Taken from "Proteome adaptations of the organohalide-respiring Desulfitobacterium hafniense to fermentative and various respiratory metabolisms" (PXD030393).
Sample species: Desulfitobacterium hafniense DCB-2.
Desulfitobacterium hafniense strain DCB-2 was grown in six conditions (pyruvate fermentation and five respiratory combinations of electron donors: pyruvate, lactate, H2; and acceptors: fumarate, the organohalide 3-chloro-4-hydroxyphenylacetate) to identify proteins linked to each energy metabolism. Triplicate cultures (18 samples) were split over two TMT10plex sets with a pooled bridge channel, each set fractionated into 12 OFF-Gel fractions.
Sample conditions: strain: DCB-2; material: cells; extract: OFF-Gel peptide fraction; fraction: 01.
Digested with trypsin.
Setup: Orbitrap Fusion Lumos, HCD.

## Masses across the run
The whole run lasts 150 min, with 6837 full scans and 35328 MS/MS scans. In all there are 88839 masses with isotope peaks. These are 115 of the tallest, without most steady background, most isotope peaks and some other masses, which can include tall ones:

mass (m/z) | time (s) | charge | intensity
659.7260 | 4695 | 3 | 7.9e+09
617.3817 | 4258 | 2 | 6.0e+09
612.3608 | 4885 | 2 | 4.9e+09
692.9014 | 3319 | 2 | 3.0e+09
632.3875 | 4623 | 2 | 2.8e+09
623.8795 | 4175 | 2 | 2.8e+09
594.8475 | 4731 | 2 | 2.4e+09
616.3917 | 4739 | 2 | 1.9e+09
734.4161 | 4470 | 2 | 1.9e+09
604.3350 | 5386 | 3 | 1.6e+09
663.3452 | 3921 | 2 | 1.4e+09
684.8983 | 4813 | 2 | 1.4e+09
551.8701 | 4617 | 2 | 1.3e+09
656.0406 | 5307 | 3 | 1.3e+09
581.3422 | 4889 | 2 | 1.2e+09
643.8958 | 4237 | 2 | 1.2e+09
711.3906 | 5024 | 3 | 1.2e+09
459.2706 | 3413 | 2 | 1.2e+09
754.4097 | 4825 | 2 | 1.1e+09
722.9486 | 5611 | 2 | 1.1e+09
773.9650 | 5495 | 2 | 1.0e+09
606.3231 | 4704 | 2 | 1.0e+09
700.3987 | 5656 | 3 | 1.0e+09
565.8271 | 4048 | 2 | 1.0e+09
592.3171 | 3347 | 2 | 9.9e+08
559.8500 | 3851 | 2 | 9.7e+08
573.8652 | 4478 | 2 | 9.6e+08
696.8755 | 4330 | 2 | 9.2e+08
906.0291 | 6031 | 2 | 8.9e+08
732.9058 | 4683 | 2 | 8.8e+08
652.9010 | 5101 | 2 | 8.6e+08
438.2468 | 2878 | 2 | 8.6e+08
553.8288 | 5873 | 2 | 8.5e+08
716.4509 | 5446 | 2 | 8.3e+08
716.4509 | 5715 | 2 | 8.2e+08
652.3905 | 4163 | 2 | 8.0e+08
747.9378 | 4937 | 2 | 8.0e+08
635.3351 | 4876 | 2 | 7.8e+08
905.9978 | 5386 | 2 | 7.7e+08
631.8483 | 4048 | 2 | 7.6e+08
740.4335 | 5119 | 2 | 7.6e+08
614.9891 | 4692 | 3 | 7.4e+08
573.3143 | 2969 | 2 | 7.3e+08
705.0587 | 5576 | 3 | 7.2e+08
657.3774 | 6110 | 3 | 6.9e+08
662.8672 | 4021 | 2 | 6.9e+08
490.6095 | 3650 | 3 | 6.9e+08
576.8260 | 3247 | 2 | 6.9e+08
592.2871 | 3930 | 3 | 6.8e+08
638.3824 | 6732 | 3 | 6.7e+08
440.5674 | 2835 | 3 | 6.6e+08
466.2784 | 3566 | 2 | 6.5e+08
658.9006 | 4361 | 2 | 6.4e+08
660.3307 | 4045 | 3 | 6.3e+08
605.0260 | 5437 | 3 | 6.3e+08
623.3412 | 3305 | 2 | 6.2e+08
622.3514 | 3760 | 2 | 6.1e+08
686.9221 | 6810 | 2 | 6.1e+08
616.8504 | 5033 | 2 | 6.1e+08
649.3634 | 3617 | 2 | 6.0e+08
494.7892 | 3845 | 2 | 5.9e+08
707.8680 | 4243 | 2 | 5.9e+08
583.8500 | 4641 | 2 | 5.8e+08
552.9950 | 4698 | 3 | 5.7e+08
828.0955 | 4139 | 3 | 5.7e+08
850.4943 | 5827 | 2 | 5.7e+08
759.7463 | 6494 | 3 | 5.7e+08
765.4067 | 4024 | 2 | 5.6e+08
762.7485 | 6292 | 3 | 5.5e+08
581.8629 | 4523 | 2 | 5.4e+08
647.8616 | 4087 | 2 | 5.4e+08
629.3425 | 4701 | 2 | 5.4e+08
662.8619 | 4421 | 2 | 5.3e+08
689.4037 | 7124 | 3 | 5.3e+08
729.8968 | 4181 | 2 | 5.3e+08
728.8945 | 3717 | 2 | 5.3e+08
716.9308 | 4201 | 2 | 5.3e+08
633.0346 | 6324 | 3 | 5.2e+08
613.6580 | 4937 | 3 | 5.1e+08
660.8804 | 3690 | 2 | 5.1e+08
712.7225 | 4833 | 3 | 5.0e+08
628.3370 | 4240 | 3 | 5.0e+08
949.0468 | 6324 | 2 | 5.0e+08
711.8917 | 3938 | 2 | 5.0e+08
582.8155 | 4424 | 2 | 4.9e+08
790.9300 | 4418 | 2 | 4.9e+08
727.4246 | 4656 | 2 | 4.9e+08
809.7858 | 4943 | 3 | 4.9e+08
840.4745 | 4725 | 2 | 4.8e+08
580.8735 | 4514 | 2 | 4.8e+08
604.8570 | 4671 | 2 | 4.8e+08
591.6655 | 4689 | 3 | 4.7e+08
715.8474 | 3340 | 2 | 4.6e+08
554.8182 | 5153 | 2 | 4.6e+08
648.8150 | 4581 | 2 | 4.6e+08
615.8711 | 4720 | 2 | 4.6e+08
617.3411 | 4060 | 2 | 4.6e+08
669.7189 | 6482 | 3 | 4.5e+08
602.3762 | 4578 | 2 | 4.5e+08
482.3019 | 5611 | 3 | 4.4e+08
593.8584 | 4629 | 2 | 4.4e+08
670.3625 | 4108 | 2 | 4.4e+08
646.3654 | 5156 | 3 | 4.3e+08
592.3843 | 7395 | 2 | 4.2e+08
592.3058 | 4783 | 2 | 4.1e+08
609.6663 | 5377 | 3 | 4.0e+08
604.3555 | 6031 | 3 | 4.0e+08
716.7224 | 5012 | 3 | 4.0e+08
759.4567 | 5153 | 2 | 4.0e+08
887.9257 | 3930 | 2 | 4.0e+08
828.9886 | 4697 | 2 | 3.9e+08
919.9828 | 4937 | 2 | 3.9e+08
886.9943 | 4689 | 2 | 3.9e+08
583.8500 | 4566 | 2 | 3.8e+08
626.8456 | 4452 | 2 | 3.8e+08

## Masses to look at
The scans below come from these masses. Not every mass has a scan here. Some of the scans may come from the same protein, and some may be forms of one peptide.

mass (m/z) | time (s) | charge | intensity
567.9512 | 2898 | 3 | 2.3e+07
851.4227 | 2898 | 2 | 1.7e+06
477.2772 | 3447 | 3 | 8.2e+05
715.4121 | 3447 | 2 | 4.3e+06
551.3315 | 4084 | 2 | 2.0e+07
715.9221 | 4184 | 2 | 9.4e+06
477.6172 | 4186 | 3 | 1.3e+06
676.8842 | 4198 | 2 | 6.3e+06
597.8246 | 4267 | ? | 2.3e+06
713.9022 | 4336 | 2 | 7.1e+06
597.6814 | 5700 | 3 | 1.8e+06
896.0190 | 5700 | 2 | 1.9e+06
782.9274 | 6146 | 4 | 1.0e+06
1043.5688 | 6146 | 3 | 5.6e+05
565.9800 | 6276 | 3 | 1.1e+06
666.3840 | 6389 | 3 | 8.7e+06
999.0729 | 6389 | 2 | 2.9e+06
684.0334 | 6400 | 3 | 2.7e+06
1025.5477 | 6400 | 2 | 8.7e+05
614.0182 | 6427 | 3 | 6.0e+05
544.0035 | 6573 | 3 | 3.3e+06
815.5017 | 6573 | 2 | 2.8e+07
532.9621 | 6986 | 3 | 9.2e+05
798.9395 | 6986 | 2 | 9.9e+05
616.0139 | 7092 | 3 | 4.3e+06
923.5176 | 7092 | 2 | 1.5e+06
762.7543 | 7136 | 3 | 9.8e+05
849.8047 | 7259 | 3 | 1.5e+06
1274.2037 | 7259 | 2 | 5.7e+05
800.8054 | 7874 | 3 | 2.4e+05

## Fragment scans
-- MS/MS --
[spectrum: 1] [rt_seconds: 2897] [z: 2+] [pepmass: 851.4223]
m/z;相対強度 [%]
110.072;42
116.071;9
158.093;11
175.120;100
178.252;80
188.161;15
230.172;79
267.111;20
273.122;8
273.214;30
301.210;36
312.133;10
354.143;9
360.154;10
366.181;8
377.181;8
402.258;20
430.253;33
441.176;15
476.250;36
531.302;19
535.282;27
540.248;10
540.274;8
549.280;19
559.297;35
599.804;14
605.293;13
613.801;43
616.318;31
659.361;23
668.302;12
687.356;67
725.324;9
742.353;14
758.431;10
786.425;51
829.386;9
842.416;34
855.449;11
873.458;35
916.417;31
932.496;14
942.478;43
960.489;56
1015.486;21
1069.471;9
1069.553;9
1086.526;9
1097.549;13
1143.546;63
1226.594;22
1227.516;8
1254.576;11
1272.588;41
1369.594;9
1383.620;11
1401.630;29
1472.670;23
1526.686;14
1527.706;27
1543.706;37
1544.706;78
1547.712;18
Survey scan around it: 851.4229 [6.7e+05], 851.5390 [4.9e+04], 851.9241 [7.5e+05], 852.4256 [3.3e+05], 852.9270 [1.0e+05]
Putative peptide: [TMT6plex]-AEEGAVSSHEVSDR
Match confidence: 99%
Close rivals: none found
Source protein: Methyl-accepting chemotaxis sensory transducer with Cache sensor (Dhaf_3478, B8FQ35)
Peak annotations: y1 (175.120), cleaved tag (230.172), b5 (687.356), y11 (1143.546), b8 (960.489), b6 (786.425), b8-H2O (942.478), b10²⁺ (613.801), immonium H (110.072), y12 (1272.588), y4 (476.250), b1 (301.210), b7 (873.458), b3 (559.297), parent-H2O²⁺ (842.416), b2 (430.253), y8 (916.417), b4 (616.318), a1 (273.214), y13 (1401.630), a5 (659.361), b10 (1226.594), y9 (1015.486), a2 (402.258), int HE (267.111), b9²⁺ (549.280), a3 (531.302), int SSHE (441.176), a8 (932.496), y6 (742.353), y5 (605.293), b9 (1097.549), y1-NH3 (158.093), y13-H2O (1383.620), b7-H2O (855.449), y12-H2O (1254.576), y3-NH3 (360.154), a6 (758.431), int SSH (312.133), y10 (1086.526), a9 (1069.553), y7 (829.386), y6-NH3 (725.324), int SHE (354.143), y3 (377.181), int HEV (366.181), y2-NH3 (273.122), b9-H2O²⁺ (540.274)

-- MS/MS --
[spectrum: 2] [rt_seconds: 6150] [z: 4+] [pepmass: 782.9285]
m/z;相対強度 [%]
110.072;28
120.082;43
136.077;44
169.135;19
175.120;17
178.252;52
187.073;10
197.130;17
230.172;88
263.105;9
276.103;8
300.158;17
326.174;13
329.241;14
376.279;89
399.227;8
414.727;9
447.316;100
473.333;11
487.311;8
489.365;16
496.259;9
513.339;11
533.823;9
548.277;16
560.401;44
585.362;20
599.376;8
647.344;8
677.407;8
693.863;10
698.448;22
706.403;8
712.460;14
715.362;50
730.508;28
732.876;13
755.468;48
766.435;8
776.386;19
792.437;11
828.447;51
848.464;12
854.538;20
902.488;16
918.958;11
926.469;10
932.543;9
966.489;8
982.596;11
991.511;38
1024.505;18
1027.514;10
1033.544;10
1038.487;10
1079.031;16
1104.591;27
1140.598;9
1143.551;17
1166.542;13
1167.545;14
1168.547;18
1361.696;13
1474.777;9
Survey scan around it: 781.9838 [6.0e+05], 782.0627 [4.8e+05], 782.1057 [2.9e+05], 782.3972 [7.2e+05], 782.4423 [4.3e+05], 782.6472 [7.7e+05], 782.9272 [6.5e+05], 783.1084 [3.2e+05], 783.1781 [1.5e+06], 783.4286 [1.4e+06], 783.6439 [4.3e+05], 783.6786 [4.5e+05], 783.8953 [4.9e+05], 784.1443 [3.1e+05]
Putative peptide: [TMT6plex]-DANGQIYIQEINHTSQDEIGLLAK[TMT6plex]
Match confidence: 99%
Close rivals: none found
Source protein: Methyl-accepting chemotaxis sensory transducer with Cache sensor (Dhaf_3478, B8FQ35)
Peak annotations: y2 (447.316), y1 (376.279), cleaved tag (230.172), b6 (828.447), b5 (715.362), y3 (560.401), immonium Y (136.077), b7 (991.511), immonium H (110.072), y5 (730.508), b8 (1104.591), b18²⁺ (1143.551), int EIG (300.158), b17²⁺ (1079.031), b10 (1361.696), b11 (1474.777)

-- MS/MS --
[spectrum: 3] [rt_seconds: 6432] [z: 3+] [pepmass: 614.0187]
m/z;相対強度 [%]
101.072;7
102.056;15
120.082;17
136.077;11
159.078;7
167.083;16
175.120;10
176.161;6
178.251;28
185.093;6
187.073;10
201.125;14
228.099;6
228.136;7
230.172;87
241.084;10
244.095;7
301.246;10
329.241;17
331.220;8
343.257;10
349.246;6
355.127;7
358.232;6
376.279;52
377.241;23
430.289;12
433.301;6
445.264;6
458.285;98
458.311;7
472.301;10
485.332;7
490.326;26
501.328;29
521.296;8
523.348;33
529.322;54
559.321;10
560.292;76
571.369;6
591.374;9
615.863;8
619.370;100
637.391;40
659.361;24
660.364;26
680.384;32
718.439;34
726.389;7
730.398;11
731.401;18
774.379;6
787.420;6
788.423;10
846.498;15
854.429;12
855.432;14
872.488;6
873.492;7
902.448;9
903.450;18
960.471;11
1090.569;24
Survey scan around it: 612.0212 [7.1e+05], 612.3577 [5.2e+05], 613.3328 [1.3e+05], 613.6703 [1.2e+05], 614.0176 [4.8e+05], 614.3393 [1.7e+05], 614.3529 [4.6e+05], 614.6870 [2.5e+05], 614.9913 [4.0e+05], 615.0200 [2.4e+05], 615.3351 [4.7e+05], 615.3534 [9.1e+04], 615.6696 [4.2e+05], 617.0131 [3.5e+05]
Putative peptide: [TMT6plex]-FLEVQEDINFK[TMT6plex]
Match confidence: 99%
Close rivals: none found
Source protein: MscS Mechanosensitive ion channel (Dhaf_0942, B8FYB8)
Peak annotations: b3 (619.370), cleaved tag (230.172), y1 (376.279), y3 (637.391), b4 (718.439), y2 (523.348), b2 (490.326), b7 (1090.569), b1 (377.241), immonium F (120.082), b5 (846.498), immonium E (102.056), a3 (591.374), immonium Q (101.072), a1 (349.246)

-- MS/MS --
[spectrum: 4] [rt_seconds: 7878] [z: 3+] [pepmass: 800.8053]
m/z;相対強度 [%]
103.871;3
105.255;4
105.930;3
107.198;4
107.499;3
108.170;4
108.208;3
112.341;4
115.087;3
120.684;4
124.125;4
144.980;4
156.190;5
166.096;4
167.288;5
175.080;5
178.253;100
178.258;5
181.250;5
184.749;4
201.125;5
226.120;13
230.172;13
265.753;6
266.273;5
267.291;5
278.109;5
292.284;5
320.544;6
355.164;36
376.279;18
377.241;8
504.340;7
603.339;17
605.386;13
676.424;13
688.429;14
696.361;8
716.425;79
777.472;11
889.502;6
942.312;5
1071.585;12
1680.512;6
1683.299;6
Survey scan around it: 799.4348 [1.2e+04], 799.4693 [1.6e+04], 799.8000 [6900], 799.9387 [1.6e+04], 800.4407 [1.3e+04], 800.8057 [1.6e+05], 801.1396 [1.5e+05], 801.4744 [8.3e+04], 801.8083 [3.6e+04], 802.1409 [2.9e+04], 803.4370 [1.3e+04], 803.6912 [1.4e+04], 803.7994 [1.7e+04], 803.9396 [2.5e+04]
Putative peptide: [TMT6plex]-FPEIPQELIDLVTATQK[TMT6plex]
Match confidence: 98%
Close rivals: none found
Source protein: TRAP dicarboxylate transporter, DctP subunit (Dhaf_0368, B8G1R2)
Peak annotations: b4 (716.425), int PQE (355.164), y1 (376.279), b3 (603.339), a4 (688.429), y4 (676.424), cleaved tag (230.172), y3 (605.386), y5 (777.472), int PQELID (696.361), b1 (377.241), y2 (504.340)

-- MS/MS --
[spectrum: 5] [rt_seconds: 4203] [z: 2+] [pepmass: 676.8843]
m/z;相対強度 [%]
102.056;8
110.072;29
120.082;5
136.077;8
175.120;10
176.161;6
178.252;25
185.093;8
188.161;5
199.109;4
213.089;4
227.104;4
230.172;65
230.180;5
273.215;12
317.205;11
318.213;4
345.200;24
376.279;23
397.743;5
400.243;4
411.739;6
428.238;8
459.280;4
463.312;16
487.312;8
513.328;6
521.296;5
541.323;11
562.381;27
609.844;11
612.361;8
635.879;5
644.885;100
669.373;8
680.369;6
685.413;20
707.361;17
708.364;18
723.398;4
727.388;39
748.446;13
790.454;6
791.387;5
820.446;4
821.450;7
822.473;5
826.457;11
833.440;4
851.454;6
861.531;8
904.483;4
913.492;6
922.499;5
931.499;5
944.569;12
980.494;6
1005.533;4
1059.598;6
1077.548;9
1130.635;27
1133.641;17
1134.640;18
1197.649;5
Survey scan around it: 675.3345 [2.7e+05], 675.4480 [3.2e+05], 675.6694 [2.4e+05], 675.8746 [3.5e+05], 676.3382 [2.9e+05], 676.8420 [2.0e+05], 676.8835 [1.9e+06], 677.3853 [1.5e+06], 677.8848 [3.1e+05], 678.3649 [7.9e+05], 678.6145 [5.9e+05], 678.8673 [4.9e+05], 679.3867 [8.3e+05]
Putative peptide: [TMT6plex]-DM[Oxidation]LADVSK[TMT6plex]
Match confidence: 99%
Close rivals: none found
Source protein: Nucleotidyl transferase AbiEii/AbiGii toxin family protein (Dhaf_4654, B8FXQ0)
Peak annotations: parent-CH4SO²⁺ (644.885), cleaved tag (230.172), b5-CH4SO (727.388), y3 (562.381), b1 (345.200), y1 (376.279), y2 (463.312), y5 (748.446), y7-CH4SO (944.569), a1 (317.205), b3-CH4SO (541.323), b6-CH4SO (826.457), b4-CH4SO (612.361), b2-CH4SO (428.238), y6 (861.531), b7-CH4SO (913.492), b5 (791.387)

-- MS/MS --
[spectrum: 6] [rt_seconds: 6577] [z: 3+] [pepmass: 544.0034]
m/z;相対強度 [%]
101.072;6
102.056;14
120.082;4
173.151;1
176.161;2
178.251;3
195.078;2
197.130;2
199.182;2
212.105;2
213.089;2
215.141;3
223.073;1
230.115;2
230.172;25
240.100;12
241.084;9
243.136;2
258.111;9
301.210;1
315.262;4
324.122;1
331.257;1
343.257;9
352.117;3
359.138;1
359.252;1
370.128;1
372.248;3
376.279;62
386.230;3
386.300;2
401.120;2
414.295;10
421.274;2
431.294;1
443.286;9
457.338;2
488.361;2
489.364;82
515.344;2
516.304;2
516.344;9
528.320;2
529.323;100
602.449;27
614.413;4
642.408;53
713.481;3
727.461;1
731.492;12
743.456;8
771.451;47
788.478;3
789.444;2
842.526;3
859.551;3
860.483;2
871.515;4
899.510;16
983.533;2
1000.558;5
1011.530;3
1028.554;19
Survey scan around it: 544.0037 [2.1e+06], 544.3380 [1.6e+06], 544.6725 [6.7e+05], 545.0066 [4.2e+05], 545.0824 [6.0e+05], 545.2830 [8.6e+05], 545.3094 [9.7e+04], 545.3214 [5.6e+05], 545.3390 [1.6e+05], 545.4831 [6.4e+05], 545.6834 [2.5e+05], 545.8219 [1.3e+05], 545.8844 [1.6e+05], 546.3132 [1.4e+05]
Putative peptide: [TMT6plex]-LADIEQEILK[TMT6plex]
Match confidence: 99%
Close rivals: none found
Source protein: Hydro-lyase, Fe-S type, tartrate/fumarate subfamily, alpha subunit (Dhaf_4397, B8FVK0)
Peak annotations: b3 (529.323), y2 (489.364), y1 (376.279), b4 (642.408), b5 (771.451), y3 (602.449), cleaved tag (230.172), b7 (1028.554), b6 (899.510), immonium E (102.056), y4 (731.492), int EQ-H2O (240.100), b2 (414.295), b1 (343.257), int EQ (258.111), a5 (743.456), immonium Q (101.072), a7 (1000.558), a4 (614.413), a6 (871.515), a1 (315.262), y5-NH3 (842.526), y4-H2O (713.481), int IE-CO (215.141), y5 (859.551), b7-NH3 (1011.530), y5-H2O²⁺ (421.274), int EQ-CO (230.115), int IE (243.136), a2 (386.300), y1-NH3 (359.252)

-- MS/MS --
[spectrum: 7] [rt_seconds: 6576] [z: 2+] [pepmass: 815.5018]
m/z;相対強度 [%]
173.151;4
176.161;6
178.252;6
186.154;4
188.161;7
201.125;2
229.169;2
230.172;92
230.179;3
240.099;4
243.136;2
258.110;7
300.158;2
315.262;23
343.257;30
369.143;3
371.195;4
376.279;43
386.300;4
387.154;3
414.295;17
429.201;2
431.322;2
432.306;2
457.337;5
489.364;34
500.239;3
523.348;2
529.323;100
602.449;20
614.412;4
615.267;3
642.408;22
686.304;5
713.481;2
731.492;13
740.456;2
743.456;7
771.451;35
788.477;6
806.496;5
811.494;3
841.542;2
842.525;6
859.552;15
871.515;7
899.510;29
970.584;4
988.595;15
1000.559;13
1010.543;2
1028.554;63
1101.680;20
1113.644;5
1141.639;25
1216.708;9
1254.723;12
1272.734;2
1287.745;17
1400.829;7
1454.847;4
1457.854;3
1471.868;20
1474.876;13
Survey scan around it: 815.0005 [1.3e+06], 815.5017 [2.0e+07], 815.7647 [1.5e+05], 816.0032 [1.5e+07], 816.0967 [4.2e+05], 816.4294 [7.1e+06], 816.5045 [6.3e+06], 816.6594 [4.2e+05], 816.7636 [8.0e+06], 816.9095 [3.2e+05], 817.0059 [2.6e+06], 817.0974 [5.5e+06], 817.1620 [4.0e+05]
Same neutral mass as scan 6, at another charge and at about the same time. Shared peaks include scan 6's b5, b6, b7, y1, y2, y3, y4 and y5.
Putative peptide: [TMT6plex]-LADIEQEILK[TMT6plex]
Match confidence: 99%
Close rivals: none found
Source protein: Hydro-lyase, Fe-S type, tartrate/fumarate subfamily, alpha subunit (Dhaf_4397, B8FVK0)
Peak annotations: b3 (529.323), cleaved tag (230.172), b7 (1028.554), y1 (376.279), b5 (771.451), y2 (489.364), b1 (343.257), b6 (899.510), b8 (1141.639), a1 (315.262), b4 (642.408), y7 (1101.680), y3 (602.449), y9 (1287.745), b2 (414.295), y6 (988.595), y5 (859.552), y4 (731.492), a7 (1000.559), b9 (1254.723), y8 (1216.708), a6 (871.515), a5 (743.456), int EQ (258.110), y5-NH3 (842.525), a8 (1113.644), parent-H2O²⁺ (806.496), int IEQ (371.195), a2 (386.300), int EQ-H2O (240.099), a4 (614.412), y6-H2O (970.584), int IEQE (500.239), int EQE-H2O (369.143), int EQE (387.154), int ADI (300.158), y5-H2O (841.542), int ADIE (429.201), y4-H2O (713.481), b7-H2O (1010.543), int IE (243.136)

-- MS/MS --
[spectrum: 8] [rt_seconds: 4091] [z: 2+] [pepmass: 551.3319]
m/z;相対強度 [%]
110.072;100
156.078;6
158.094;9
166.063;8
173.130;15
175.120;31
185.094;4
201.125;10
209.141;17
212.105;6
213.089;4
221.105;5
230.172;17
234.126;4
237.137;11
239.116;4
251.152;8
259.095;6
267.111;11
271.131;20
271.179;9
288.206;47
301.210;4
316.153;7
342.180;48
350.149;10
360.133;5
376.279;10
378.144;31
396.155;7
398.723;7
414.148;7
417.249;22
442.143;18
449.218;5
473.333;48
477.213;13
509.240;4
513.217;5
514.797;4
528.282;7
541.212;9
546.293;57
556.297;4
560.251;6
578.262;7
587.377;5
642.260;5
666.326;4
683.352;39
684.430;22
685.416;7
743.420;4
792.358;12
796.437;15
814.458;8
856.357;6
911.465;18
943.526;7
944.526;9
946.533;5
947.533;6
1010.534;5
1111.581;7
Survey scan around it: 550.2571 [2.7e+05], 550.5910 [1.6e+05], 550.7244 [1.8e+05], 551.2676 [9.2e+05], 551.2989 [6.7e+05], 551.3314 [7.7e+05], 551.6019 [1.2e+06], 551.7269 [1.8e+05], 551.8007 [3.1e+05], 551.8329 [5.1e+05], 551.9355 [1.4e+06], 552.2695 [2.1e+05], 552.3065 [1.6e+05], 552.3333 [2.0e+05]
Putative peptide: [TMT6plex]-AVVADEIR
Match confidence: 70%
Close rivals: [TMT6plex]-AIAEEAIR (prob. 5%); something else (prob. 25%)
More than one sequence is compatible with the scan.
Source protein: Methyl-accepting chemotaxis sensory transducer with Cache sensor (Dhaf_3478, B8FQ35), if the peptide is right
Peak annotations under the best match: y2 (288.206), y1 (175.120), y3 (417.249), cleaved tag (230.172), y2-NH3 (271.179), y1-NH3 (158.094), b6 (814.458), b5 (685.416), b1 (301.210)

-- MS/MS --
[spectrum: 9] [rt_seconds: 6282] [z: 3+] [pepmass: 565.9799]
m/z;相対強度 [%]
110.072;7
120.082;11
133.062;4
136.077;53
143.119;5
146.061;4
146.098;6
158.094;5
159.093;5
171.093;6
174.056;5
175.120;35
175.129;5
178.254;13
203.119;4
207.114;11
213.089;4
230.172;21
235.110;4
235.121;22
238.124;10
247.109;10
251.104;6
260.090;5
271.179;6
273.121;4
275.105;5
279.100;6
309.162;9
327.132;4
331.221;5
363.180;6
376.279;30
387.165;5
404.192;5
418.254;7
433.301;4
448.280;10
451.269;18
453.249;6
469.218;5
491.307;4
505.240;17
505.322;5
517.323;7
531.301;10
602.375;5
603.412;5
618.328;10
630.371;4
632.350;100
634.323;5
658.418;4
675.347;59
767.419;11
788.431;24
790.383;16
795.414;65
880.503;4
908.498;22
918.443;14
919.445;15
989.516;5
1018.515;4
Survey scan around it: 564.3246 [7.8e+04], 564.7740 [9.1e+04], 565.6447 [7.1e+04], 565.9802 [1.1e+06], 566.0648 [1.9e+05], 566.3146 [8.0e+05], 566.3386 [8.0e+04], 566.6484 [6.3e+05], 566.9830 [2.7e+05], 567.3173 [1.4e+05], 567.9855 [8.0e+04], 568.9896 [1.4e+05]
Putative peptide: [TMT6plex]-TSVDYLLGLTNDR
Match confidence: 99%
Close rivals: none found
Source protein: Transcriptional regulator, XRE family (Dhaf_0656, B8FVT5)
Peak annotations: b4 (632.350), b5 (795.414), y6 (675.347), immonium Y (136.077), y1 (175.120), y7 (788.431), b6 (908.498), cleaved tag (230.172), y4 (505.240), a5 (767.419), y5 (618.328), b3 (517.323), b2 (418.254), int DY (279.100), int DY-CO (251.104), y3 (404.192), b1 (331.221), y3-NH3 (387.165), y1-NH3 (158.094), y2-NH3 (273.121), a6 (880.503)

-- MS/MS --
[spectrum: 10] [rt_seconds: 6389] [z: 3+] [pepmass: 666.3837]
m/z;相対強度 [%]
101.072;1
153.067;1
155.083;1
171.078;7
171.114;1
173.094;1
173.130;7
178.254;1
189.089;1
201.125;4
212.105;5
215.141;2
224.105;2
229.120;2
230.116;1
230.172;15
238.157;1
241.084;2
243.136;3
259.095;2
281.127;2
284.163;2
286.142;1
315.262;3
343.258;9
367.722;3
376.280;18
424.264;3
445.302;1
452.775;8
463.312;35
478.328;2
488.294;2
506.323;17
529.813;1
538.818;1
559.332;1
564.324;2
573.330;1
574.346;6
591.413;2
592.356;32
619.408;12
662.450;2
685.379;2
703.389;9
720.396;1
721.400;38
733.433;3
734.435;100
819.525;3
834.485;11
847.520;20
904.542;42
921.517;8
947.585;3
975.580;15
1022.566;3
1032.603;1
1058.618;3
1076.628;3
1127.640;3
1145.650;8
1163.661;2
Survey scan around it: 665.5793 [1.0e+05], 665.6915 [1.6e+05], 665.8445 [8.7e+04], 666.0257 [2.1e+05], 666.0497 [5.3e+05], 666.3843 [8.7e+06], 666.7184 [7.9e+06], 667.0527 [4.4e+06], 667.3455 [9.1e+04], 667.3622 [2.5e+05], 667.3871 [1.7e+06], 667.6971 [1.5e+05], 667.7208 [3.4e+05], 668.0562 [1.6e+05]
Putative peptide: [TMT6plex]-LYIDIGATSLEESK[TMT6plex]
Match confidence: 99%
Close rivals: none found
Source protein: Peptidase M42 family protein (Dhaf_2766, B8FX71)
Peak annotations: b4 (734.435), b6 (904.542), y4 (721.400), y2 (463.312), y3 (592.356), b5 (847.520), y1 (376.280), b2 (506.323), b7 (975.580), cleaved tag (230.172), b3 (619.408), y5 (834.485), b1 (343.258), y4-H2O (703.389), y6 (921.517), b9-H2O (1145.650), int SL-CO (173.130), int TS-H2O (171.078), y3-H2O (574.346), int GAT-H2O (212.105), int SL (201.125), a7 (947.585), b8-H2O (1058.618), a1 (315.262), int LE (243.136), b8 (1076.628), y7 (1022.566), a5 (819.525), int ID (229.120), int LE-CO (215.141), int EE-H2O (241.084), a2 (478.328), a3 (591.413), b9 (1163.661), int EE (259.095), int AT-H2O (155.083), int GAT (230.116), y2-H2O (445.302), int TS (189.089), int DIG (286.142), int AT (173.094), int IG (171.114)

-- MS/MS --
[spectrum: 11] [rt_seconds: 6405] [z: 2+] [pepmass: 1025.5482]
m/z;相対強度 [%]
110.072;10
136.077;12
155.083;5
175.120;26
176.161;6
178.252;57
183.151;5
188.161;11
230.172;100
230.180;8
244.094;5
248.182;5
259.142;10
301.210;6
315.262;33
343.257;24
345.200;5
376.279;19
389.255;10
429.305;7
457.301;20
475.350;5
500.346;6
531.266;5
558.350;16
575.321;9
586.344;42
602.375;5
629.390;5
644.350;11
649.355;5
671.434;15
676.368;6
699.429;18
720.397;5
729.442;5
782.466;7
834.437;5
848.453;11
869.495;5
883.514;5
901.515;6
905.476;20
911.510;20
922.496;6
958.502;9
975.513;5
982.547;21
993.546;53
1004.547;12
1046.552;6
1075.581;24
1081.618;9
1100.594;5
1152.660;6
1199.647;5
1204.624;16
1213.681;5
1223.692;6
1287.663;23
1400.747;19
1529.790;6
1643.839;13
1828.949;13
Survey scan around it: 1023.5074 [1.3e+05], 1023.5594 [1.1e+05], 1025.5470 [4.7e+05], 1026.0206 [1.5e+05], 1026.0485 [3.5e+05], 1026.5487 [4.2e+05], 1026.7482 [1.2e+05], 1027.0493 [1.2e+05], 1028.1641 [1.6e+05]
Putative peptide: [TMT6plex]-INELM[Oxidation]EAVAASTGEITR
Match confidence: 99%
Close rivals: none found
Source protein: Methyl-accepting chemotaxis sensory transducer with Cache sensor (Dhaf_3478, B8FQ35)
Peak annotations: cleaved tag (230.172), parent-CH4SO²⁺ (993.546), b3 (586.344), a1 (315.262), y1 (175.120), b1 (343.257), y11 (1075.581), y13-CH4SO (1287.663), b7-CH4SO (982.547), b6-CH4SO (911.510), y9 (905.476), b2 (457.301), y14-CH4SO (1400.747), b4 (699.429), a3 (558.350), y12 (1204.624), a4 (671.434), b14-H2O (1643.839), y10 (1004.547), y3 (389.255), y2-NH3 (259.142), b8-CH4SO (1081.618), y5 (575.321), a2 (429.305), b5-CH4SO (782.466), y6 (676.368), b10-CH4SO (1223.692), b7 (1046.552), b9-CH4SO (1152.660), y15-CH4SO (1529.790), y8 (834.437), b6 (975.513)

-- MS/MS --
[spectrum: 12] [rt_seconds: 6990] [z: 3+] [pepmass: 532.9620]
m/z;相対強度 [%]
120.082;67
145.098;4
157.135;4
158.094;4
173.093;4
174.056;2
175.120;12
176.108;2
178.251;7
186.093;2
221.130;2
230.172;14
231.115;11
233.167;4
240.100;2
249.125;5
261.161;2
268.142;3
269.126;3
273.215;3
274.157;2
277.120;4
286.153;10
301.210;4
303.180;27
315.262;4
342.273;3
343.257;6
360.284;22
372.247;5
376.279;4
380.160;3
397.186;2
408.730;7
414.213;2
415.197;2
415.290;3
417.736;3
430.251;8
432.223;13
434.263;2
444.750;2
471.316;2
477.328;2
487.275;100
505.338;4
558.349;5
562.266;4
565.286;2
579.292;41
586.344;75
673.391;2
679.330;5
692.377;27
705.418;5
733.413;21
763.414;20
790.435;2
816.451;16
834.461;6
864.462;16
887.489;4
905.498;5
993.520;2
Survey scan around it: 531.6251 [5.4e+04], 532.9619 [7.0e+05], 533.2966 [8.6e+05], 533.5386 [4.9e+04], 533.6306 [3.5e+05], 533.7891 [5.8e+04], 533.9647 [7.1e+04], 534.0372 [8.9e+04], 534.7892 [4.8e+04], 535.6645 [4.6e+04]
Putative peptide: [TMT6plex]-AADVFTALFEQR
Match confidence: 99%
Close rivals: none found
Source protein: MscS Mechanosensitive ion channel (Dhaf_0942, B8FYB8)
Peak annotations: b3 (487.275), b4 (586.344), immonium F (120.082), y4 (579.292), y5 (692.377), y2 (303.180), b5 (733.413), y6 (763.414), b6-H2O (816.451), y7 (864.462), cleaved tag (230.172), y3 (432.223), y1 (175.120), int FT-H2O (231.115), y2-NH3 (286.153), b6 (834.461), b2 (372.247), int FT (249.125), a4 (558.349), a5 (705.418), b7 (905.498), y4-NH3 (562.266), b1 (301.210), int TA-CO (145.098), int TA (173.093), int FE (277.120), y1-NH3 (158.094), int LF-CO (233.167), b7-H2O (887.489), a1 (273.215), int LF (261.161), y8-H2O (993.520), int FT-CO (221.130), y3-H2O (414.213), y3-NH3 (415.197)

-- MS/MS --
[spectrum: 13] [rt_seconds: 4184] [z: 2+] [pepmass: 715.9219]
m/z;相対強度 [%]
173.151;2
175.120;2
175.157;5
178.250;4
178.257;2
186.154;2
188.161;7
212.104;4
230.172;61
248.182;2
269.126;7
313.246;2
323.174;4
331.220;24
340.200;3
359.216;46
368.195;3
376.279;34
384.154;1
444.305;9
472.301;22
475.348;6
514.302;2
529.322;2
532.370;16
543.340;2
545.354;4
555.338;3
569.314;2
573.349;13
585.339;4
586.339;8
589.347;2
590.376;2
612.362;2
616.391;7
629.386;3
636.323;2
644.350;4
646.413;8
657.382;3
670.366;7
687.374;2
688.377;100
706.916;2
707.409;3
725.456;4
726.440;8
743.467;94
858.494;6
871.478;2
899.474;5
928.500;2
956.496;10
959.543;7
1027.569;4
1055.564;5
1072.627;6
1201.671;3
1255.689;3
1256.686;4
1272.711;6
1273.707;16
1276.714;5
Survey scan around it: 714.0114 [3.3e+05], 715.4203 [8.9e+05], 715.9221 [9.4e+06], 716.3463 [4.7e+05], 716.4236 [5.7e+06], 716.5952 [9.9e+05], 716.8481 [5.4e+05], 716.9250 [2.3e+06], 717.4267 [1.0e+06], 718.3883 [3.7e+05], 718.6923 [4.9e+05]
Putative peptide: [TMT6plex]-ELTDPNGVK[TMT6plex]
Match confidence: 99%
Close rivals: none found
Source protein: Methyl-accepting chemotaxis sensory transducer with Cache sensor (Dhaf_3478, B8FQ35)
Peak annotations: b4 (688.377), y5 (743.467), cleaved tag (230.172), b1 (359.216), y1 (376.279), a1 (331.220), b2 (472.301), y3 (532.370), b3 (573.349), b7 (956.496), a2 (444.305), y4 (646.413), y5-NH3 (726.440), b4-H2O (670.366), int PNG (269.126), y7 (959.543), y8 (1072.627), y2 (475.348), y6 (858.494), b6 (899.474), b8 (1055.564), int PN (212.104), a8 (1027.569), a3 (545.354), y4-NH3 (629.386), parent-NH3²⁺ (707.409), int PNGV (368.195), b3-H2O (555.338), a6 (871.478), a7 (928.500), parent-H2O²⁺ (706.916), int DPNG (384.154)

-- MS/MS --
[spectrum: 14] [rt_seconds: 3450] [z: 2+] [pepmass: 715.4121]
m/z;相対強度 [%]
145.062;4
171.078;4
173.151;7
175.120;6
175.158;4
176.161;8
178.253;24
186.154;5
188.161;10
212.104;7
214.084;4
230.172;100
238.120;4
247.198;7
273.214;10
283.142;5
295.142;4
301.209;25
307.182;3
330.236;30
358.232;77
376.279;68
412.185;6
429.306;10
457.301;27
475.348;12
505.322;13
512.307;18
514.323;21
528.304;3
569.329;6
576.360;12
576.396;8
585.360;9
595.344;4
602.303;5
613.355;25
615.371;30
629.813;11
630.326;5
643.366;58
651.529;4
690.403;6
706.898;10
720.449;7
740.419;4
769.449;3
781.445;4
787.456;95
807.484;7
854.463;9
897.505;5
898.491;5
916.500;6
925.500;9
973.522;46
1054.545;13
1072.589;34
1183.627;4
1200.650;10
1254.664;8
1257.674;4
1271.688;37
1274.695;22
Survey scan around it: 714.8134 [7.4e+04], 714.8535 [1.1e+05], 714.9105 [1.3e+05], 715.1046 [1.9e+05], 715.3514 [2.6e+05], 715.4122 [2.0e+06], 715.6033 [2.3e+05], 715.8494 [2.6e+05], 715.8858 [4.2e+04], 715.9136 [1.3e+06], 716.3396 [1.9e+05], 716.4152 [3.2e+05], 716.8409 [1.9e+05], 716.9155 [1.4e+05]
Putative peptide: [TMT6plex]-QVGEPNAEK[TMT6plex]
Match confidence: 99%
Close rivals: none found
Source protein: Hydro-lyase, Fe-S type, tartrate/fumarate subfamily, alpha subunit (Dhaf_4397, B8FVK0)
Peak annotations: cleaved tag (230.172), y5 (787.456), b1 (358.232), y1 (376.279), b4 (643.366), y7 (973.522), y8 (1072.589), a4 (615.371), a1 (330.236), b2 (457.301), b3 (514.323), b8 (1054.545), y2 (505.322), y3 (576.360), a2 (429.306), parent-NH3²⁺ (706.898), b6 (854.463), b7 (925.500), int PN (212.104), y4 (690.403), int EPNA (412.185), y6 (916.500), int PNA (283.142), y6-H2O (898.491), a7 (897.505), b5 (740.419), y5-H2O (769.449)

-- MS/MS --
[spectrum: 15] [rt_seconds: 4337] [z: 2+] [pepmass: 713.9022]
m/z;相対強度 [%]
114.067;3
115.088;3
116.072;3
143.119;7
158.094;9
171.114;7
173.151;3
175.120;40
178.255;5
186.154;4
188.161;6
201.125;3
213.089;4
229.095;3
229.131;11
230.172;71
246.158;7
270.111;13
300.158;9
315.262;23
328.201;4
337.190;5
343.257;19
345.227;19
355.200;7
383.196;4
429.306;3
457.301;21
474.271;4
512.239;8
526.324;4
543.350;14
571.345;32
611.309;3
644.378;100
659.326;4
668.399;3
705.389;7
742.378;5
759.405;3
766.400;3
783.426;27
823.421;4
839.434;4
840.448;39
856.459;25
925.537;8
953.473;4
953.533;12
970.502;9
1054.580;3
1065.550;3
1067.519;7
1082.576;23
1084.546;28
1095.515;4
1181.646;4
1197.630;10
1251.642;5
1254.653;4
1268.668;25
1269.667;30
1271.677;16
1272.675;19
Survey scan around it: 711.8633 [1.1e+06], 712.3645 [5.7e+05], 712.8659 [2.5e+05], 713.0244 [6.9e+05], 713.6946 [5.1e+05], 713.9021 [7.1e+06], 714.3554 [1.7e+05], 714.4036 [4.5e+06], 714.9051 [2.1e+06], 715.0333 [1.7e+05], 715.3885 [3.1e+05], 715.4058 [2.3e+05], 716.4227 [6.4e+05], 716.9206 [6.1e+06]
Putative peptide: [TMT6plex]-INNPDGIEVAR
Match confidence: 99%
Close rivals: none found
Source protein: Glutamate 5-kinase (proB, Q24XR7)
Peak annotations: y6 (644.378), cleaved tag (230.172), y1 (175.120), b6 (840.448), b3 (571.345), y10 (1084.546), b5 (783.426), y8 (856.459), a1 (315.262), b8 (1082.576), b2 (457.301), b1 (343.257), y3 (345.227), a3 (543.350), int PDG (270.111), b7 (953.533), y2-NH3 (229.131), y1-NH3 (158.094), int GIE (300.158), y9 (970.502), a7 (925.537), int PDGIE (512.239), int GI-CO (143.119), y10-NH3 (1067.519), int GI (171.114), parent-NH3²⁺ (705.389), y2 (246.158), y7-NH3 (742.378), y3-NH3 (328.201), y9-NH3 (953.473), int PD (213.089), y4 (474.271), y8-NH3 (839.434), b6-NH3 (823.421), int PDGI (383.196), b9 (1181.646), int PDGIEV (611.309), a2 (429.306), y7 (759.405), int NN (229.095), b4 (668.399), b5-NH3 (766.400), a8 (1054.580), b8-NH3 (1065.550)

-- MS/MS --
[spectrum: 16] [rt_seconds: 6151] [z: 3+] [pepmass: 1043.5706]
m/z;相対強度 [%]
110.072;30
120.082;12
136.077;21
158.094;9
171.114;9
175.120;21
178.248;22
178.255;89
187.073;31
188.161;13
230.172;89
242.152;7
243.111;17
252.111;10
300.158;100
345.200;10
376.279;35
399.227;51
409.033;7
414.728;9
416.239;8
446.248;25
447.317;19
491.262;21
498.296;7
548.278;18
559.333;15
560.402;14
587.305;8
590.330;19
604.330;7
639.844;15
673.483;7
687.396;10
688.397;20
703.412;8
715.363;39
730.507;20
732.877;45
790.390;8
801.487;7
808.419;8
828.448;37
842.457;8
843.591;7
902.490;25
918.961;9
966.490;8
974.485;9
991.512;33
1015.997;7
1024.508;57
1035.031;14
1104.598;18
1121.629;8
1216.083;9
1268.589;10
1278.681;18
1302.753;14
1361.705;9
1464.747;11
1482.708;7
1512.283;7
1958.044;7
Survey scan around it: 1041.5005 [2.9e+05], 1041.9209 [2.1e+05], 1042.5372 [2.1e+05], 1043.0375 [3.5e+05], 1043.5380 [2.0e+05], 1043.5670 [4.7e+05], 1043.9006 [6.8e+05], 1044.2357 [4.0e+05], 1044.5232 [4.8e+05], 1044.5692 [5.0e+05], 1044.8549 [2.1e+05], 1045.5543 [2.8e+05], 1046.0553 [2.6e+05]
Same neutral mass as scan 2, at another charge and at about the same time. Shared peaks include that scan's b6, b7, b8, b10, y1, y2, y3 and y5.
Putative peptide: [TMT6plex]-DANGQIYIQEINHTSQDEIGLLAK[TMT6plex]
Match confidence: 99%
Close rivals: none found
Source protein: Methyl-accepting chemotaxis sensory transducer with Cache sensor (Dhaf_3478, B8FQ35)
Peak annotations: int EIG (300.158), cleaved tag (230.172), b5 (715.363), b6 (828.448), y1 (376.279), b7 (991.512), immonium H (110.072), immonium Y (136.077), y5 (730.507), y2 (447.317), b8 (1104.598), int ANG (243.111), y3 (560.402), y10 (1302.753), b1 (345.200), b10 (1361.705), b7-NH3 (974.485), b2 (416.239), b4 (587.305), y4 (673.483), y6 (843.591)

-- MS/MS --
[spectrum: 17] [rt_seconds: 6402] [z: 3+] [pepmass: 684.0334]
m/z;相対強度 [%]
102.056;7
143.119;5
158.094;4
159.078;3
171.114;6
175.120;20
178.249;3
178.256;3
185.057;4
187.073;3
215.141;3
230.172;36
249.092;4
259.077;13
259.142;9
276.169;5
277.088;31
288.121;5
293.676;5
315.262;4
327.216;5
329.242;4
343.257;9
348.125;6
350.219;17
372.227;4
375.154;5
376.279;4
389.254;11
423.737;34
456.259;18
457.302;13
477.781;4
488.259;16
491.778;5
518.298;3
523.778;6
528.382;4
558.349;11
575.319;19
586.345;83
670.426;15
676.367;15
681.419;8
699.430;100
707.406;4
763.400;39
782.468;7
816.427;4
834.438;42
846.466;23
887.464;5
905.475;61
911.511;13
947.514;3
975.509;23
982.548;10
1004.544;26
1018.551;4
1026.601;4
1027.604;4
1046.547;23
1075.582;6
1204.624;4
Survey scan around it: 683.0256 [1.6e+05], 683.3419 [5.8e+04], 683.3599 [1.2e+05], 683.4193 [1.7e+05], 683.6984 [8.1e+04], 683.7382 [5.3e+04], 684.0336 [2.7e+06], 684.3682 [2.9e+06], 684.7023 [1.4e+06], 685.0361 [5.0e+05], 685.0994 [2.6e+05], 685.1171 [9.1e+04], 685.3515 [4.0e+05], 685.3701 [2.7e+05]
Same neutral mass as scan 11, in a different charge state and at about the same time. Shared peaks include scan 11's y3, y5, y6, y8, y9, y10, y11 and y12.
Putative peptide: [TMT6plex]-INELM[Oxidation]EAVAASTGEITR
Match confidence: 99%
Close rivals: none found
Source protein: Methyl-accepting chemotaxis sensory transducer with Cache sensor (Dhaf_3478, B8FQ35)
Peak annotations: b4 (699.430), b3 (586.345), y9 (905.475), y8 (834.438), y7 (763.400), cleaved tag (230.172), int M[Oxidation]E (277.088), y10 (1004.544), b7 (1046.547), b5 (846.466), b6 (975.509), y1 (175.120), y5 (575.319), y6 (676.367), b2 (457.302), int M[Oxidation]E-H2O (259.077), b6-CH4SO (911.511), a3 (558.349), y3 (389.254), b7-CH4SO (982.548), y2-NH3 (259.142), b1 (343.257), b4-H2O (681.419), immonium E (102.056), b5-CH4SO (782.468), int M[Oxidation]EA (348.125), y11 (1075.582), int AV (171.114), int TGE (288.121), y2 (276.169), int AV-CO (143.119), int STGE (375.154), y9-H2O (887.464), y3-NH3 (372.227), y8-H2O (816.427), a1 (315.262), y12 (1204.624), int M[Oxidation]E-CO (249.092), y1-NH3 (158.094), a7 (1018.551), y4 (518.298), int IT (215.141), int AS (159.078), a6 (947.514), int GE (187.073)

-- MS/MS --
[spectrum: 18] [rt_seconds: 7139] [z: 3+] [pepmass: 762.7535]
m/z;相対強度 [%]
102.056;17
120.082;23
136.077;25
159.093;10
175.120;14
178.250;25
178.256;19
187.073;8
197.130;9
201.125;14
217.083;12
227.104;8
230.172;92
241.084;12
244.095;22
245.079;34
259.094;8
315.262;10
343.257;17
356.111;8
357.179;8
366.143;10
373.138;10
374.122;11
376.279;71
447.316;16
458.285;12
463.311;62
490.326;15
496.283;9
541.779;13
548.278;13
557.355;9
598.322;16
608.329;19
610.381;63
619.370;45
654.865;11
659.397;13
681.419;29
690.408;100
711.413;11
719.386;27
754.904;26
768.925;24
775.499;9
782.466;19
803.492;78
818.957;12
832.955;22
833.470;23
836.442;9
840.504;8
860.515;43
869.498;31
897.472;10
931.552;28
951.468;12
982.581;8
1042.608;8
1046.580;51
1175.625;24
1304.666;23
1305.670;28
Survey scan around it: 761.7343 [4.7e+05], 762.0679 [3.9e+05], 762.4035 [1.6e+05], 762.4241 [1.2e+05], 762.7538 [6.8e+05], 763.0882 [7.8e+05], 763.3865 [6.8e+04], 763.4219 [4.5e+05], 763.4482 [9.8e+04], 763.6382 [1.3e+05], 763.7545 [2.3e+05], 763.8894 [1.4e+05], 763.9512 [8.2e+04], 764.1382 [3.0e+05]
Putative peptide: [TMT6plex]-LFEAIGADEELSTAFSK[TMT6plex]
Match confidence: 99%
Close rivals: none found
Source protein: Nucleotidyl transferase AbiEii/AbiGii toxin family protein (Dhaf_4654, B8FXQ0)
Peak annotations: b4 (690.408), cleaved tag (230.172), b5 (803.492), y1 (376.279), y3 (610.381), y2 (463.311), b8 (1046.580), b3 (619.370), b6 (860.515), int DE (245.079), y6 (869.498), y4 (681.419), b7 (931.552), b10+i (1305.670), b9 (1175.625), immonium F (120.082), b10 (1304.666), int GAD (244.095), y5 (782.466), b1 (343.257), immonium E (102.056), b2 (490.326), int LS (201.125), int EE-H2O (241.084), int DE-CO (217.083), int DEE (374.122), int GADE (373.138), a1 (315.262), a5 (775.499), int IGAD (357.179), int DEE-H2O (356.111), int EE (259.094), y7 (982.581), int AD (187.073)

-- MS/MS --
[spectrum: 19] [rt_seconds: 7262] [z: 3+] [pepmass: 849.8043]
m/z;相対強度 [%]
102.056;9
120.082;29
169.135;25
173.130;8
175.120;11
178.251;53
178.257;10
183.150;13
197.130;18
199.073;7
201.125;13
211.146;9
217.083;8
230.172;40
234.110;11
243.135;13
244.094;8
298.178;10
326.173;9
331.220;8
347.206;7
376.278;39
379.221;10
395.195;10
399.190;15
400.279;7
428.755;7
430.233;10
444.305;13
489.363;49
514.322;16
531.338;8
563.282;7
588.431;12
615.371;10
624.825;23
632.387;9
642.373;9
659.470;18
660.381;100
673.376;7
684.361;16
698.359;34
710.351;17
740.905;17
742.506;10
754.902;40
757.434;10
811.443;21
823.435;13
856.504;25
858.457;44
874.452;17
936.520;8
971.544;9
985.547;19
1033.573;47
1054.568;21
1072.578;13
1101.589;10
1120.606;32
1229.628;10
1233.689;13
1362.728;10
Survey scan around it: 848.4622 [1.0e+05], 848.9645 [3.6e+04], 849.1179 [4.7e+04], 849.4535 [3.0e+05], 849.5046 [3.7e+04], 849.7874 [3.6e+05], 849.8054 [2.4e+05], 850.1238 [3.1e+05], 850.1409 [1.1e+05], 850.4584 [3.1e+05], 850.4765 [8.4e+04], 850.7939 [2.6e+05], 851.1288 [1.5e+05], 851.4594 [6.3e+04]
Putative peptide: [TMT6plex]-TISEPVESLEISPLLFSEATR
Match confidence: 99%
Close rivals: none found
Source protein: Nucleotidyl transferase AbiEii/AbiGii toxin family protein (Dhaf_4654, B8FXQ0)
Peak annotations: b4 (660.381), y9 (1033.573), cleaved tag (230.172), y10 (1120.606), immonium F (120.082), b6 (856.504), b8-H2O (1054.568), b7 (985.547), y6 (710.351), b8 (1072.578), y7 (823.435), b2 (444.305), y11 (1233.689), y1 (175.120), int ISP (298.178), y12 (1362.728), b5 (757.434), int EPV (326.173), b4-H2O (642.373), immonium E (102.056), a4 (632.387), y8 (936.520), b1 (331.220), b3 (531.338), y5 (563.282), y3 (347.206)

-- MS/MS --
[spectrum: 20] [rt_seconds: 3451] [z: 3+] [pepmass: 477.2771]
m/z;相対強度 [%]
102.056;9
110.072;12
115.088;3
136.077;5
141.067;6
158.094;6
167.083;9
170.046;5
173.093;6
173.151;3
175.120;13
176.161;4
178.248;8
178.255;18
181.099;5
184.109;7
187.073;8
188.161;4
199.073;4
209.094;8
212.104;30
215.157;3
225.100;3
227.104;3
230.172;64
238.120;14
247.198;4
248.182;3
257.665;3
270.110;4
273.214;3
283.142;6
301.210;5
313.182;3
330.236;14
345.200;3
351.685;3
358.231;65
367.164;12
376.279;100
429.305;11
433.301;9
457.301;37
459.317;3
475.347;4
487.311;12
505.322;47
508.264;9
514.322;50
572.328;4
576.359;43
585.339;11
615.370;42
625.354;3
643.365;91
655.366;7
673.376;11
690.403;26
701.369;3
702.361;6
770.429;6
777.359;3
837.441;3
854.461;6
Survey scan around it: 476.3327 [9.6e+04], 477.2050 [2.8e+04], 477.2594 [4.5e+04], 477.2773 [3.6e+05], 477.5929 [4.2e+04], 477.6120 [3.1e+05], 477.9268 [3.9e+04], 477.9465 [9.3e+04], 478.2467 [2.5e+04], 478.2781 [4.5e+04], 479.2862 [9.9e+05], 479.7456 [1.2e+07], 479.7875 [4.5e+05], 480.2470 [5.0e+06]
The same neutral mass as scan 14, in a different charge state and at about the same time. Shared peaks include that scan's b2, b3, b4, b6, y1, y2, y3 and y4.
Putative peptide: [TMT6plex]-QVGEPNAEK[TMT6plex]
Match confidence: 99%
Close rivals: none found
Source protein: Hydro-lyase, Fe-S type, tartrate/fumarate subfamily, alpha subunit (Dhaf_4397, B8FVK0)
Peak annotations: y1 (376.279), b4 (643.365), b1 (358.231), cleaved tag (230.172), b3 (514.322), y2 (505.322), y3 (576.359), a4 (615.370), b2 (457.301), int PN (212.104), y4 (690.403), a1 (330.236), y2-H2O (487.311), a2 (429.305), y4-NH3 (673.376), immonium E (102.056), int GE (187.073), int EP-H2O (209.094), int PN-CO (184.109), b6 (854.461), int PNA (283.142), y5-NH3 (770.429), b4-H2O (625.354), int EP (227.104), b6-NH3 (837.441)

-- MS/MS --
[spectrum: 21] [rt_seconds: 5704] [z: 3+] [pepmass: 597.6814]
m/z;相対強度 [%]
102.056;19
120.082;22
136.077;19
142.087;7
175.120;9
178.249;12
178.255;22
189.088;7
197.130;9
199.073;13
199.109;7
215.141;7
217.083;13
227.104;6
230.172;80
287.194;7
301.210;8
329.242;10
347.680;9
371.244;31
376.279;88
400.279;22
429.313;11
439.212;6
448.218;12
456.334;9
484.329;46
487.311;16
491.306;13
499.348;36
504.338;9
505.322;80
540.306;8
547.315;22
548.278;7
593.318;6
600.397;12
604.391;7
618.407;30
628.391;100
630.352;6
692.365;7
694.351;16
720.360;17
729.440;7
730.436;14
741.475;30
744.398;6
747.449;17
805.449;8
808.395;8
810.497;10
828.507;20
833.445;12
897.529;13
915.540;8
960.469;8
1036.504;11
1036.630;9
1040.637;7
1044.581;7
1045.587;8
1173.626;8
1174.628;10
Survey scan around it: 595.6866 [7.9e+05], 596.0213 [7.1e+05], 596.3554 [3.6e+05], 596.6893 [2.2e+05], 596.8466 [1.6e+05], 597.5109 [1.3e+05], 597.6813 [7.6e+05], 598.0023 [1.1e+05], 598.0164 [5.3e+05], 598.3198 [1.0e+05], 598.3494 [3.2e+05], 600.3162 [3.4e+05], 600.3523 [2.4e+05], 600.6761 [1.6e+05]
Putative peptide: [TMT6plex]-GLVELSSEELEK[TMT6plex]
Match confidence: 99%
Close rivals: none found
Source protein: Glutamate 5-kinase (proB, Q24XR7)
Peak annotations: b4 (628.391), y1 (376.279), cleaved tag (230.172), y2 (505.322), b3 (499.348), b5 (741.475), y3 (618.407), b2 (400.279), b6 (828.507), immonium E (102.056), y4 (747.449), y2-H2O (487.311), int SE-H2O (199.073), int SE (217.083), b7-H2O (897.529), y3-H2O (600.397), b6-H2O (810.497), b9+i (1174.628), b9 (1173.626), b8+i (1045.587), b7 (915.540), b1 (287.194), b8 (1044.581), y4-H2O (729.440), int SE-CO (189.088)

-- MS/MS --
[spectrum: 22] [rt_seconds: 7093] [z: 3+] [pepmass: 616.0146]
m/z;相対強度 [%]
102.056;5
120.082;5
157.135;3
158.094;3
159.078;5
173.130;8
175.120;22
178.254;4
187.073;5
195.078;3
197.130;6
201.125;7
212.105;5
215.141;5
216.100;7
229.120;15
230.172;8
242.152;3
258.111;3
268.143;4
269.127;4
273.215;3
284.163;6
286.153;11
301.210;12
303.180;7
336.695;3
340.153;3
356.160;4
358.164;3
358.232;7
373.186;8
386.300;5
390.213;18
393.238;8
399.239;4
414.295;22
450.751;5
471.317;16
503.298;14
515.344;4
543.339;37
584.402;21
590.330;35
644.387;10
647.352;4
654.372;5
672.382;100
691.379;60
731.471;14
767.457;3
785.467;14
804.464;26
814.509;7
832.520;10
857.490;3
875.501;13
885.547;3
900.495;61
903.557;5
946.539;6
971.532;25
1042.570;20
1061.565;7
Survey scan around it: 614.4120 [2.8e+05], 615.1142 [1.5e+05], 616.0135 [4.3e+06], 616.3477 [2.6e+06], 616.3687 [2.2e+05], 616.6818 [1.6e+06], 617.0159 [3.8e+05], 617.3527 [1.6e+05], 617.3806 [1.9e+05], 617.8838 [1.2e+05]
Putative peptide: [TMT6plex]-AIEEIDAALTSISQR
Match confidence: 99%
Close rivals: none found
Source protein: Methyl-accepting chemotaxis sensory transducer with Cache sensor (Dhaf_3478, B8FQ35)
Peak annotations: b4 (672.382), b6 (900.495), y6 (691.379), b3 (543.339), y5 (590.330), y7 (804.464), b7 (971.532), y1 (175.120), b2 (414.295), b8 (1042.570), y3 (390.213), int ID (229.120), b5 (785.467), y4 (503.298), y8 (875.501), b1 (301.210), y2-NH3 (286.153), a4 (644.387), cleaved tag (230.172), y3-NH3 (373.186), int SI-CO (173.130), int SQ (216.100), int SI (201.125), y10 (1061.565), y2 (303.180), y9 (946.539), int LT-H2O (197.130), int DA (187.073), b4-H2O (654.372), immonium E (102.056), int LT (215.141), a2 (386.300), int DA-CO (159.078), a3 (515.344), y1-NH3 (158.094), int EID-H2O (340.153), a1 (273.215), int EID (358.164), b5-H2O (767.457), int DAA (258.111), y8-H2O (857.490)

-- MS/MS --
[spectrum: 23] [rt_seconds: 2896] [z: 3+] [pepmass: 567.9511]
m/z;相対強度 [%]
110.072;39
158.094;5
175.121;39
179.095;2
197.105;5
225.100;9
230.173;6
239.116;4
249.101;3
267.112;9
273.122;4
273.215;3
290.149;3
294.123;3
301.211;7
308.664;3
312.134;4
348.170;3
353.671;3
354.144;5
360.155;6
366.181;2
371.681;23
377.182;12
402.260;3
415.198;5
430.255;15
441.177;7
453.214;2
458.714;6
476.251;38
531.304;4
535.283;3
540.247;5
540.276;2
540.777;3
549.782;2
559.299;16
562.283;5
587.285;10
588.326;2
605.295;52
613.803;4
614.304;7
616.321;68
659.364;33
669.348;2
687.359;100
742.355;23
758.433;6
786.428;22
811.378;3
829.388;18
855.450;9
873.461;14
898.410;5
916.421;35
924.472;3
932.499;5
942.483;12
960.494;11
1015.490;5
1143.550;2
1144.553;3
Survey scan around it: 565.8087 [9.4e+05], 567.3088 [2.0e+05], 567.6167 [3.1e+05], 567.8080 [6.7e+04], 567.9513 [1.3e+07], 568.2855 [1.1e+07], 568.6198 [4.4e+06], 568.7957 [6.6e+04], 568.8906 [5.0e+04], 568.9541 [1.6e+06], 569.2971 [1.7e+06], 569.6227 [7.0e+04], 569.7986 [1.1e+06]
The same neutral mass as scan 1, at another charge and at about the same time. The peaks in common include that scan's y3, y4, y5, y6, y7, y8, y9 and y11.
Putative peptide: [TMT6plex]-AEEGAVSSHEVSDR
Match confidence: 99%
Close rivals: none found
Source protein: Methyl-accepting chemotaxis sensory transducer with Cache sensor (Dhaf_3478, B8FQ35)
Peak annotations: b5 (687.359), b4 (616.321), y5 (605.295), immonium H (110.072), y1 (175.121), y4 (476.251), y8 (916.421), a5 (659.364), y6 (742.355), y6²⁺ (371.681), b6 (786.428), y7 (829.388), b3 (559.299), b2 (430.255), b7 (873.461), y3 (377.182), b8-H2O (942.483), b8 (960.494), y5-H2O (587.285), int HE (267.112), b7-H2O (855.450), int SH (225.100), int SSHE (441.177), b1 (301.211), cleaved tag (230.173), y3-NH3 (360.155), a6 (758.433), y8²⁺ (458.714), y7²⁺ (415.198), y9 (1015.490), y1-NH3 (158.094), int SHE (354.144), y8-H2O (898.410), a8 (932.499), int SH-CO (197.105), y2-NH3 (273.122), int SSH (312.134), a3 (531.304), b10²⁺ (613.803), int HE-CO (239.116), y7-H2O (811.378), a2 (402.260), b9-H2O²⁺+i (540.777), int SSH-H2O (294.123), int HE-H2O (249.101), int HEV-H2O (348.170), y2 (290.149), a1 (273.215), y11+i (1144.553), a4 (588.326), int HEV (366.181), int SHEV (453.214), y11 (1143.550), b9-H2O²⁺ (540.276), b5-H2O (669.348)

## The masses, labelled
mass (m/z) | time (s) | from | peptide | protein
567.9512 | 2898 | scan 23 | [TMT6plex]-AEEGAVSSHEVSDR | Methyl-accepting chemotaxis sensory transducer with Cache sensor (B8FQ35)
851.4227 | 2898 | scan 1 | [TMT6plex]-AEEGAVSSHEVSDR | Methyl-accepting chemotaxis sensory transducer with Cache sensor (B8FQ35)
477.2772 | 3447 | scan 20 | [TMT6plex]-QVGEPNAEK[TMT6plex] | Hydro-lyase, Fe-S type, tartrate/fumarate subfamily, alpha subunit (B8FVK0)
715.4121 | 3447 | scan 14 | [TMT6plex]-QVGEPNAEK[TMT6plex] | Hydro-lyase, Fe-S type, tartrate/fumarate subfamily, alpha subunit (B8FVK0)
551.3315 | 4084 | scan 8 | [TMT6plex]-AVVADEIR (uncertain) | Methyl-accepting chemotaxis sensory transducer with Cache sensor (B8FQ35), if the peptide is right
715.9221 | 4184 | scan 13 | [TMT6plex]-ELTDPNGVK[TMT6plex] | Methyl-accepting chemotaxis sensory transducer with Cache sensor (B8FQ35)
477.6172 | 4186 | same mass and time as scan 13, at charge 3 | [TMT6plex]-ELTDPNGVK[TMT6plex] | Methyl-accepting chemotaxis sensory transducer with Cache sensor (B8FQ35)
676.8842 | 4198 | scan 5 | [TMT6plex]-DM[Oxidation]LADVSK[TMT6plex] | Nucleotidyl transferase AbiEii/AbiGii toxin family protein (B8FXQ0)
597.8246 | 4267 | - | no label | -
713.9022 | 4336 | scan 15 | [TMT6plex]-INNPDGIEVAR | proB
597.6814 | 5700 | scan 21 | [TMT6plex]-GLVELSSEELEK[TMT6plex] | proB
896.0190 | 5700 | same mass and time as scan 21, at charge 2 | [TMT6plex]-GLVELSSEELEK[TMT6plex] | proB
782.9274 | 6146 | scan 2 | [TMT6plex]-DANGQIYIQEINHTSQDEIGLLAK[TMT6plex] | Methyl-accepting chemotaxis sensory transducer with Cache sensor (B8FQ35)
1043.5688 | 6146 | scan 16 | [TMT6plex]-DANGQIYIQEINHTSQDEIGLLAK[TMT6plex] | Methyl-accepting chemotaxis sensory transducer with Cache sensor (B8FQ35)
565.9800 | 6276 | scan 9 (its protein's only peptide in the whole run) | [TMT6plex]-TSVDYLLGLTNDR | Transcriptional regulator, XRE family (B8FVT5) (rests on one peptide)
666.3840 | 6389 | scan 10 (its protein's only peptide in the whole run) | [TMT6plex]-LYIDIGATSLEESK[TMT6plex] | Peptidase M42 family protein (B8FX71) (rests on one peptide)
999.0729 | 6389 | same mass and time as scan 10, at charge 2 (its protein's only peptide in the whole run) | [TMT6plex]-LYIDIGATSLEESK[TMT6plex] | Peptidase M42 family protein (B8FX71) (rests on one peptide)
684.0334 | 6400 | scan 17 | [TMT6plex]-INELM[Oxidation]EAVAASTGEITR | Methyl-accepting chemotaxis sensory transducer with Cache sensor (B8FQ35)
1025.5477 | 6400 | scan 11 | [TMT6plex]-INELM[Oxidation]EAVAASTGEITR | Methyl-accepting chemotaxis sensory transducer with Cache sensor (B8FQ35)
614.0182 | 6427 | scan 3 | [TMT6plex]-FLEVQEDINFK[TMT6plex] | MscS Mechanosensitive ion channel (B8FYB8)
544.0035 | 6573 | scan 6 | [TMT6plex]-LADIEQEILK[TMT6plex] | Hydro-lyase, Fe-S type, tartrate/fumarate subfamily, alpha subunit (B8FVK0)
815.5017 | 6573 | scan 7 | [TMT6plex]-LADIEQEILK[TMT6plex] | Hydro-lyase, Fe-S type, tartrate/fumarate subfamily, alpha subunit (B8FVK0)
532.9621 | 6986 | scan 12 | [TMT6plex]-AADVFTALFEQR | MscS Mechanosensitive ion channel (B8FYB8)
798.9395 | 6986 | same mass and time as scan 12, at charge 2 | [TMT6plex]-AADVFTALFEQR | MscS Mechanosensitive ion channel (B8FYB8)
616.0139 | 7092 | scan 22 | [TMT6plex]-AIEEIDAALTSISQR | Methyl-accepting chemotaxis sensory transducer with Cache sensor (B8FQ35)
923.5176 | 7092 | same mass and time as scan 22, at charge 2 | [TMT6plex]-AIEEIDAALTSISQR | Methyl-accepting chemotaxis sensory transducer with Cache sensor (B8FQ35)
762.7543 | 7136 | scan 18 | [TMT6plex]-LFEAIGADEELSTAFSK[TMT6plex] | Nucleotidyl transferase AbiEii/AbiGii toxin family protein (B8FXQ0)
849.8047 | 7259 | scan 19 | [TMT6plex]-TISEPVESLEISPLLFSEATR | Nucleotidyl transferase AbiEii/AbiGii toxin family protein (B8FXQ0)
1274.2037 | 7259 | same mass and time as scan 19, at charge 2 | [TMT6plex]-TISEPVESLEISPLLFSEATR | Nucleotidyl transferase AbiEii/AbiGii toxin family protein (B8FXQ0)
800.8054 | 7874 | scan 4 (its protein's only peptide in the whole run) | [TMT6plex]-FPEIPQELIDLVTATQK[TMT6plex] | TRAP dicarboxylate transporter, DctP subunit (B8G1R2) (rests on one peptide)

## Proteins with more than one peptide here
- Scans 1, 2, 11, 13, 16, 17, 22 and 23: 5 peptides of Methyl-accepting chemotaxis sensory transducer with Cache sensor (Dhaf_3478, B8FQ35). These scans cover residues 126-134, 251-274 and 325-370 of its 594 residues. Scan 8 may belong here too.
- Scans 3 and 12: 2 peptides of MscS Mechanosensitive ion channel (Dhaf_0942, B8FYB8). These scans cover residues 117-128 and 326-336 of its 377 residues.
- Scans 5, 18 and 19: 3 peptides of Nucleotidyl transferase AbiEii/AbiGii toxin family protein (Dhaf_4654, B8FXQ0). These scans cover residues 12-19, 148-168 and 268-284 of its 335 residues.
- Scans 6, 7, 14 and 20: 2 peptides of Hydro-lyase, Fe-S type, tartrate/fumarate subfamily, alpha subunit (Dhaf_4397, B8FVK0). These scans cover residues 211-219 and 221-230 of its 289 residues.
- Scans 15 and 21: 2 peptides of Glutamate 5-kinase (proB, Q24XR7). These scans cover residues 315-337 of its 369 residues.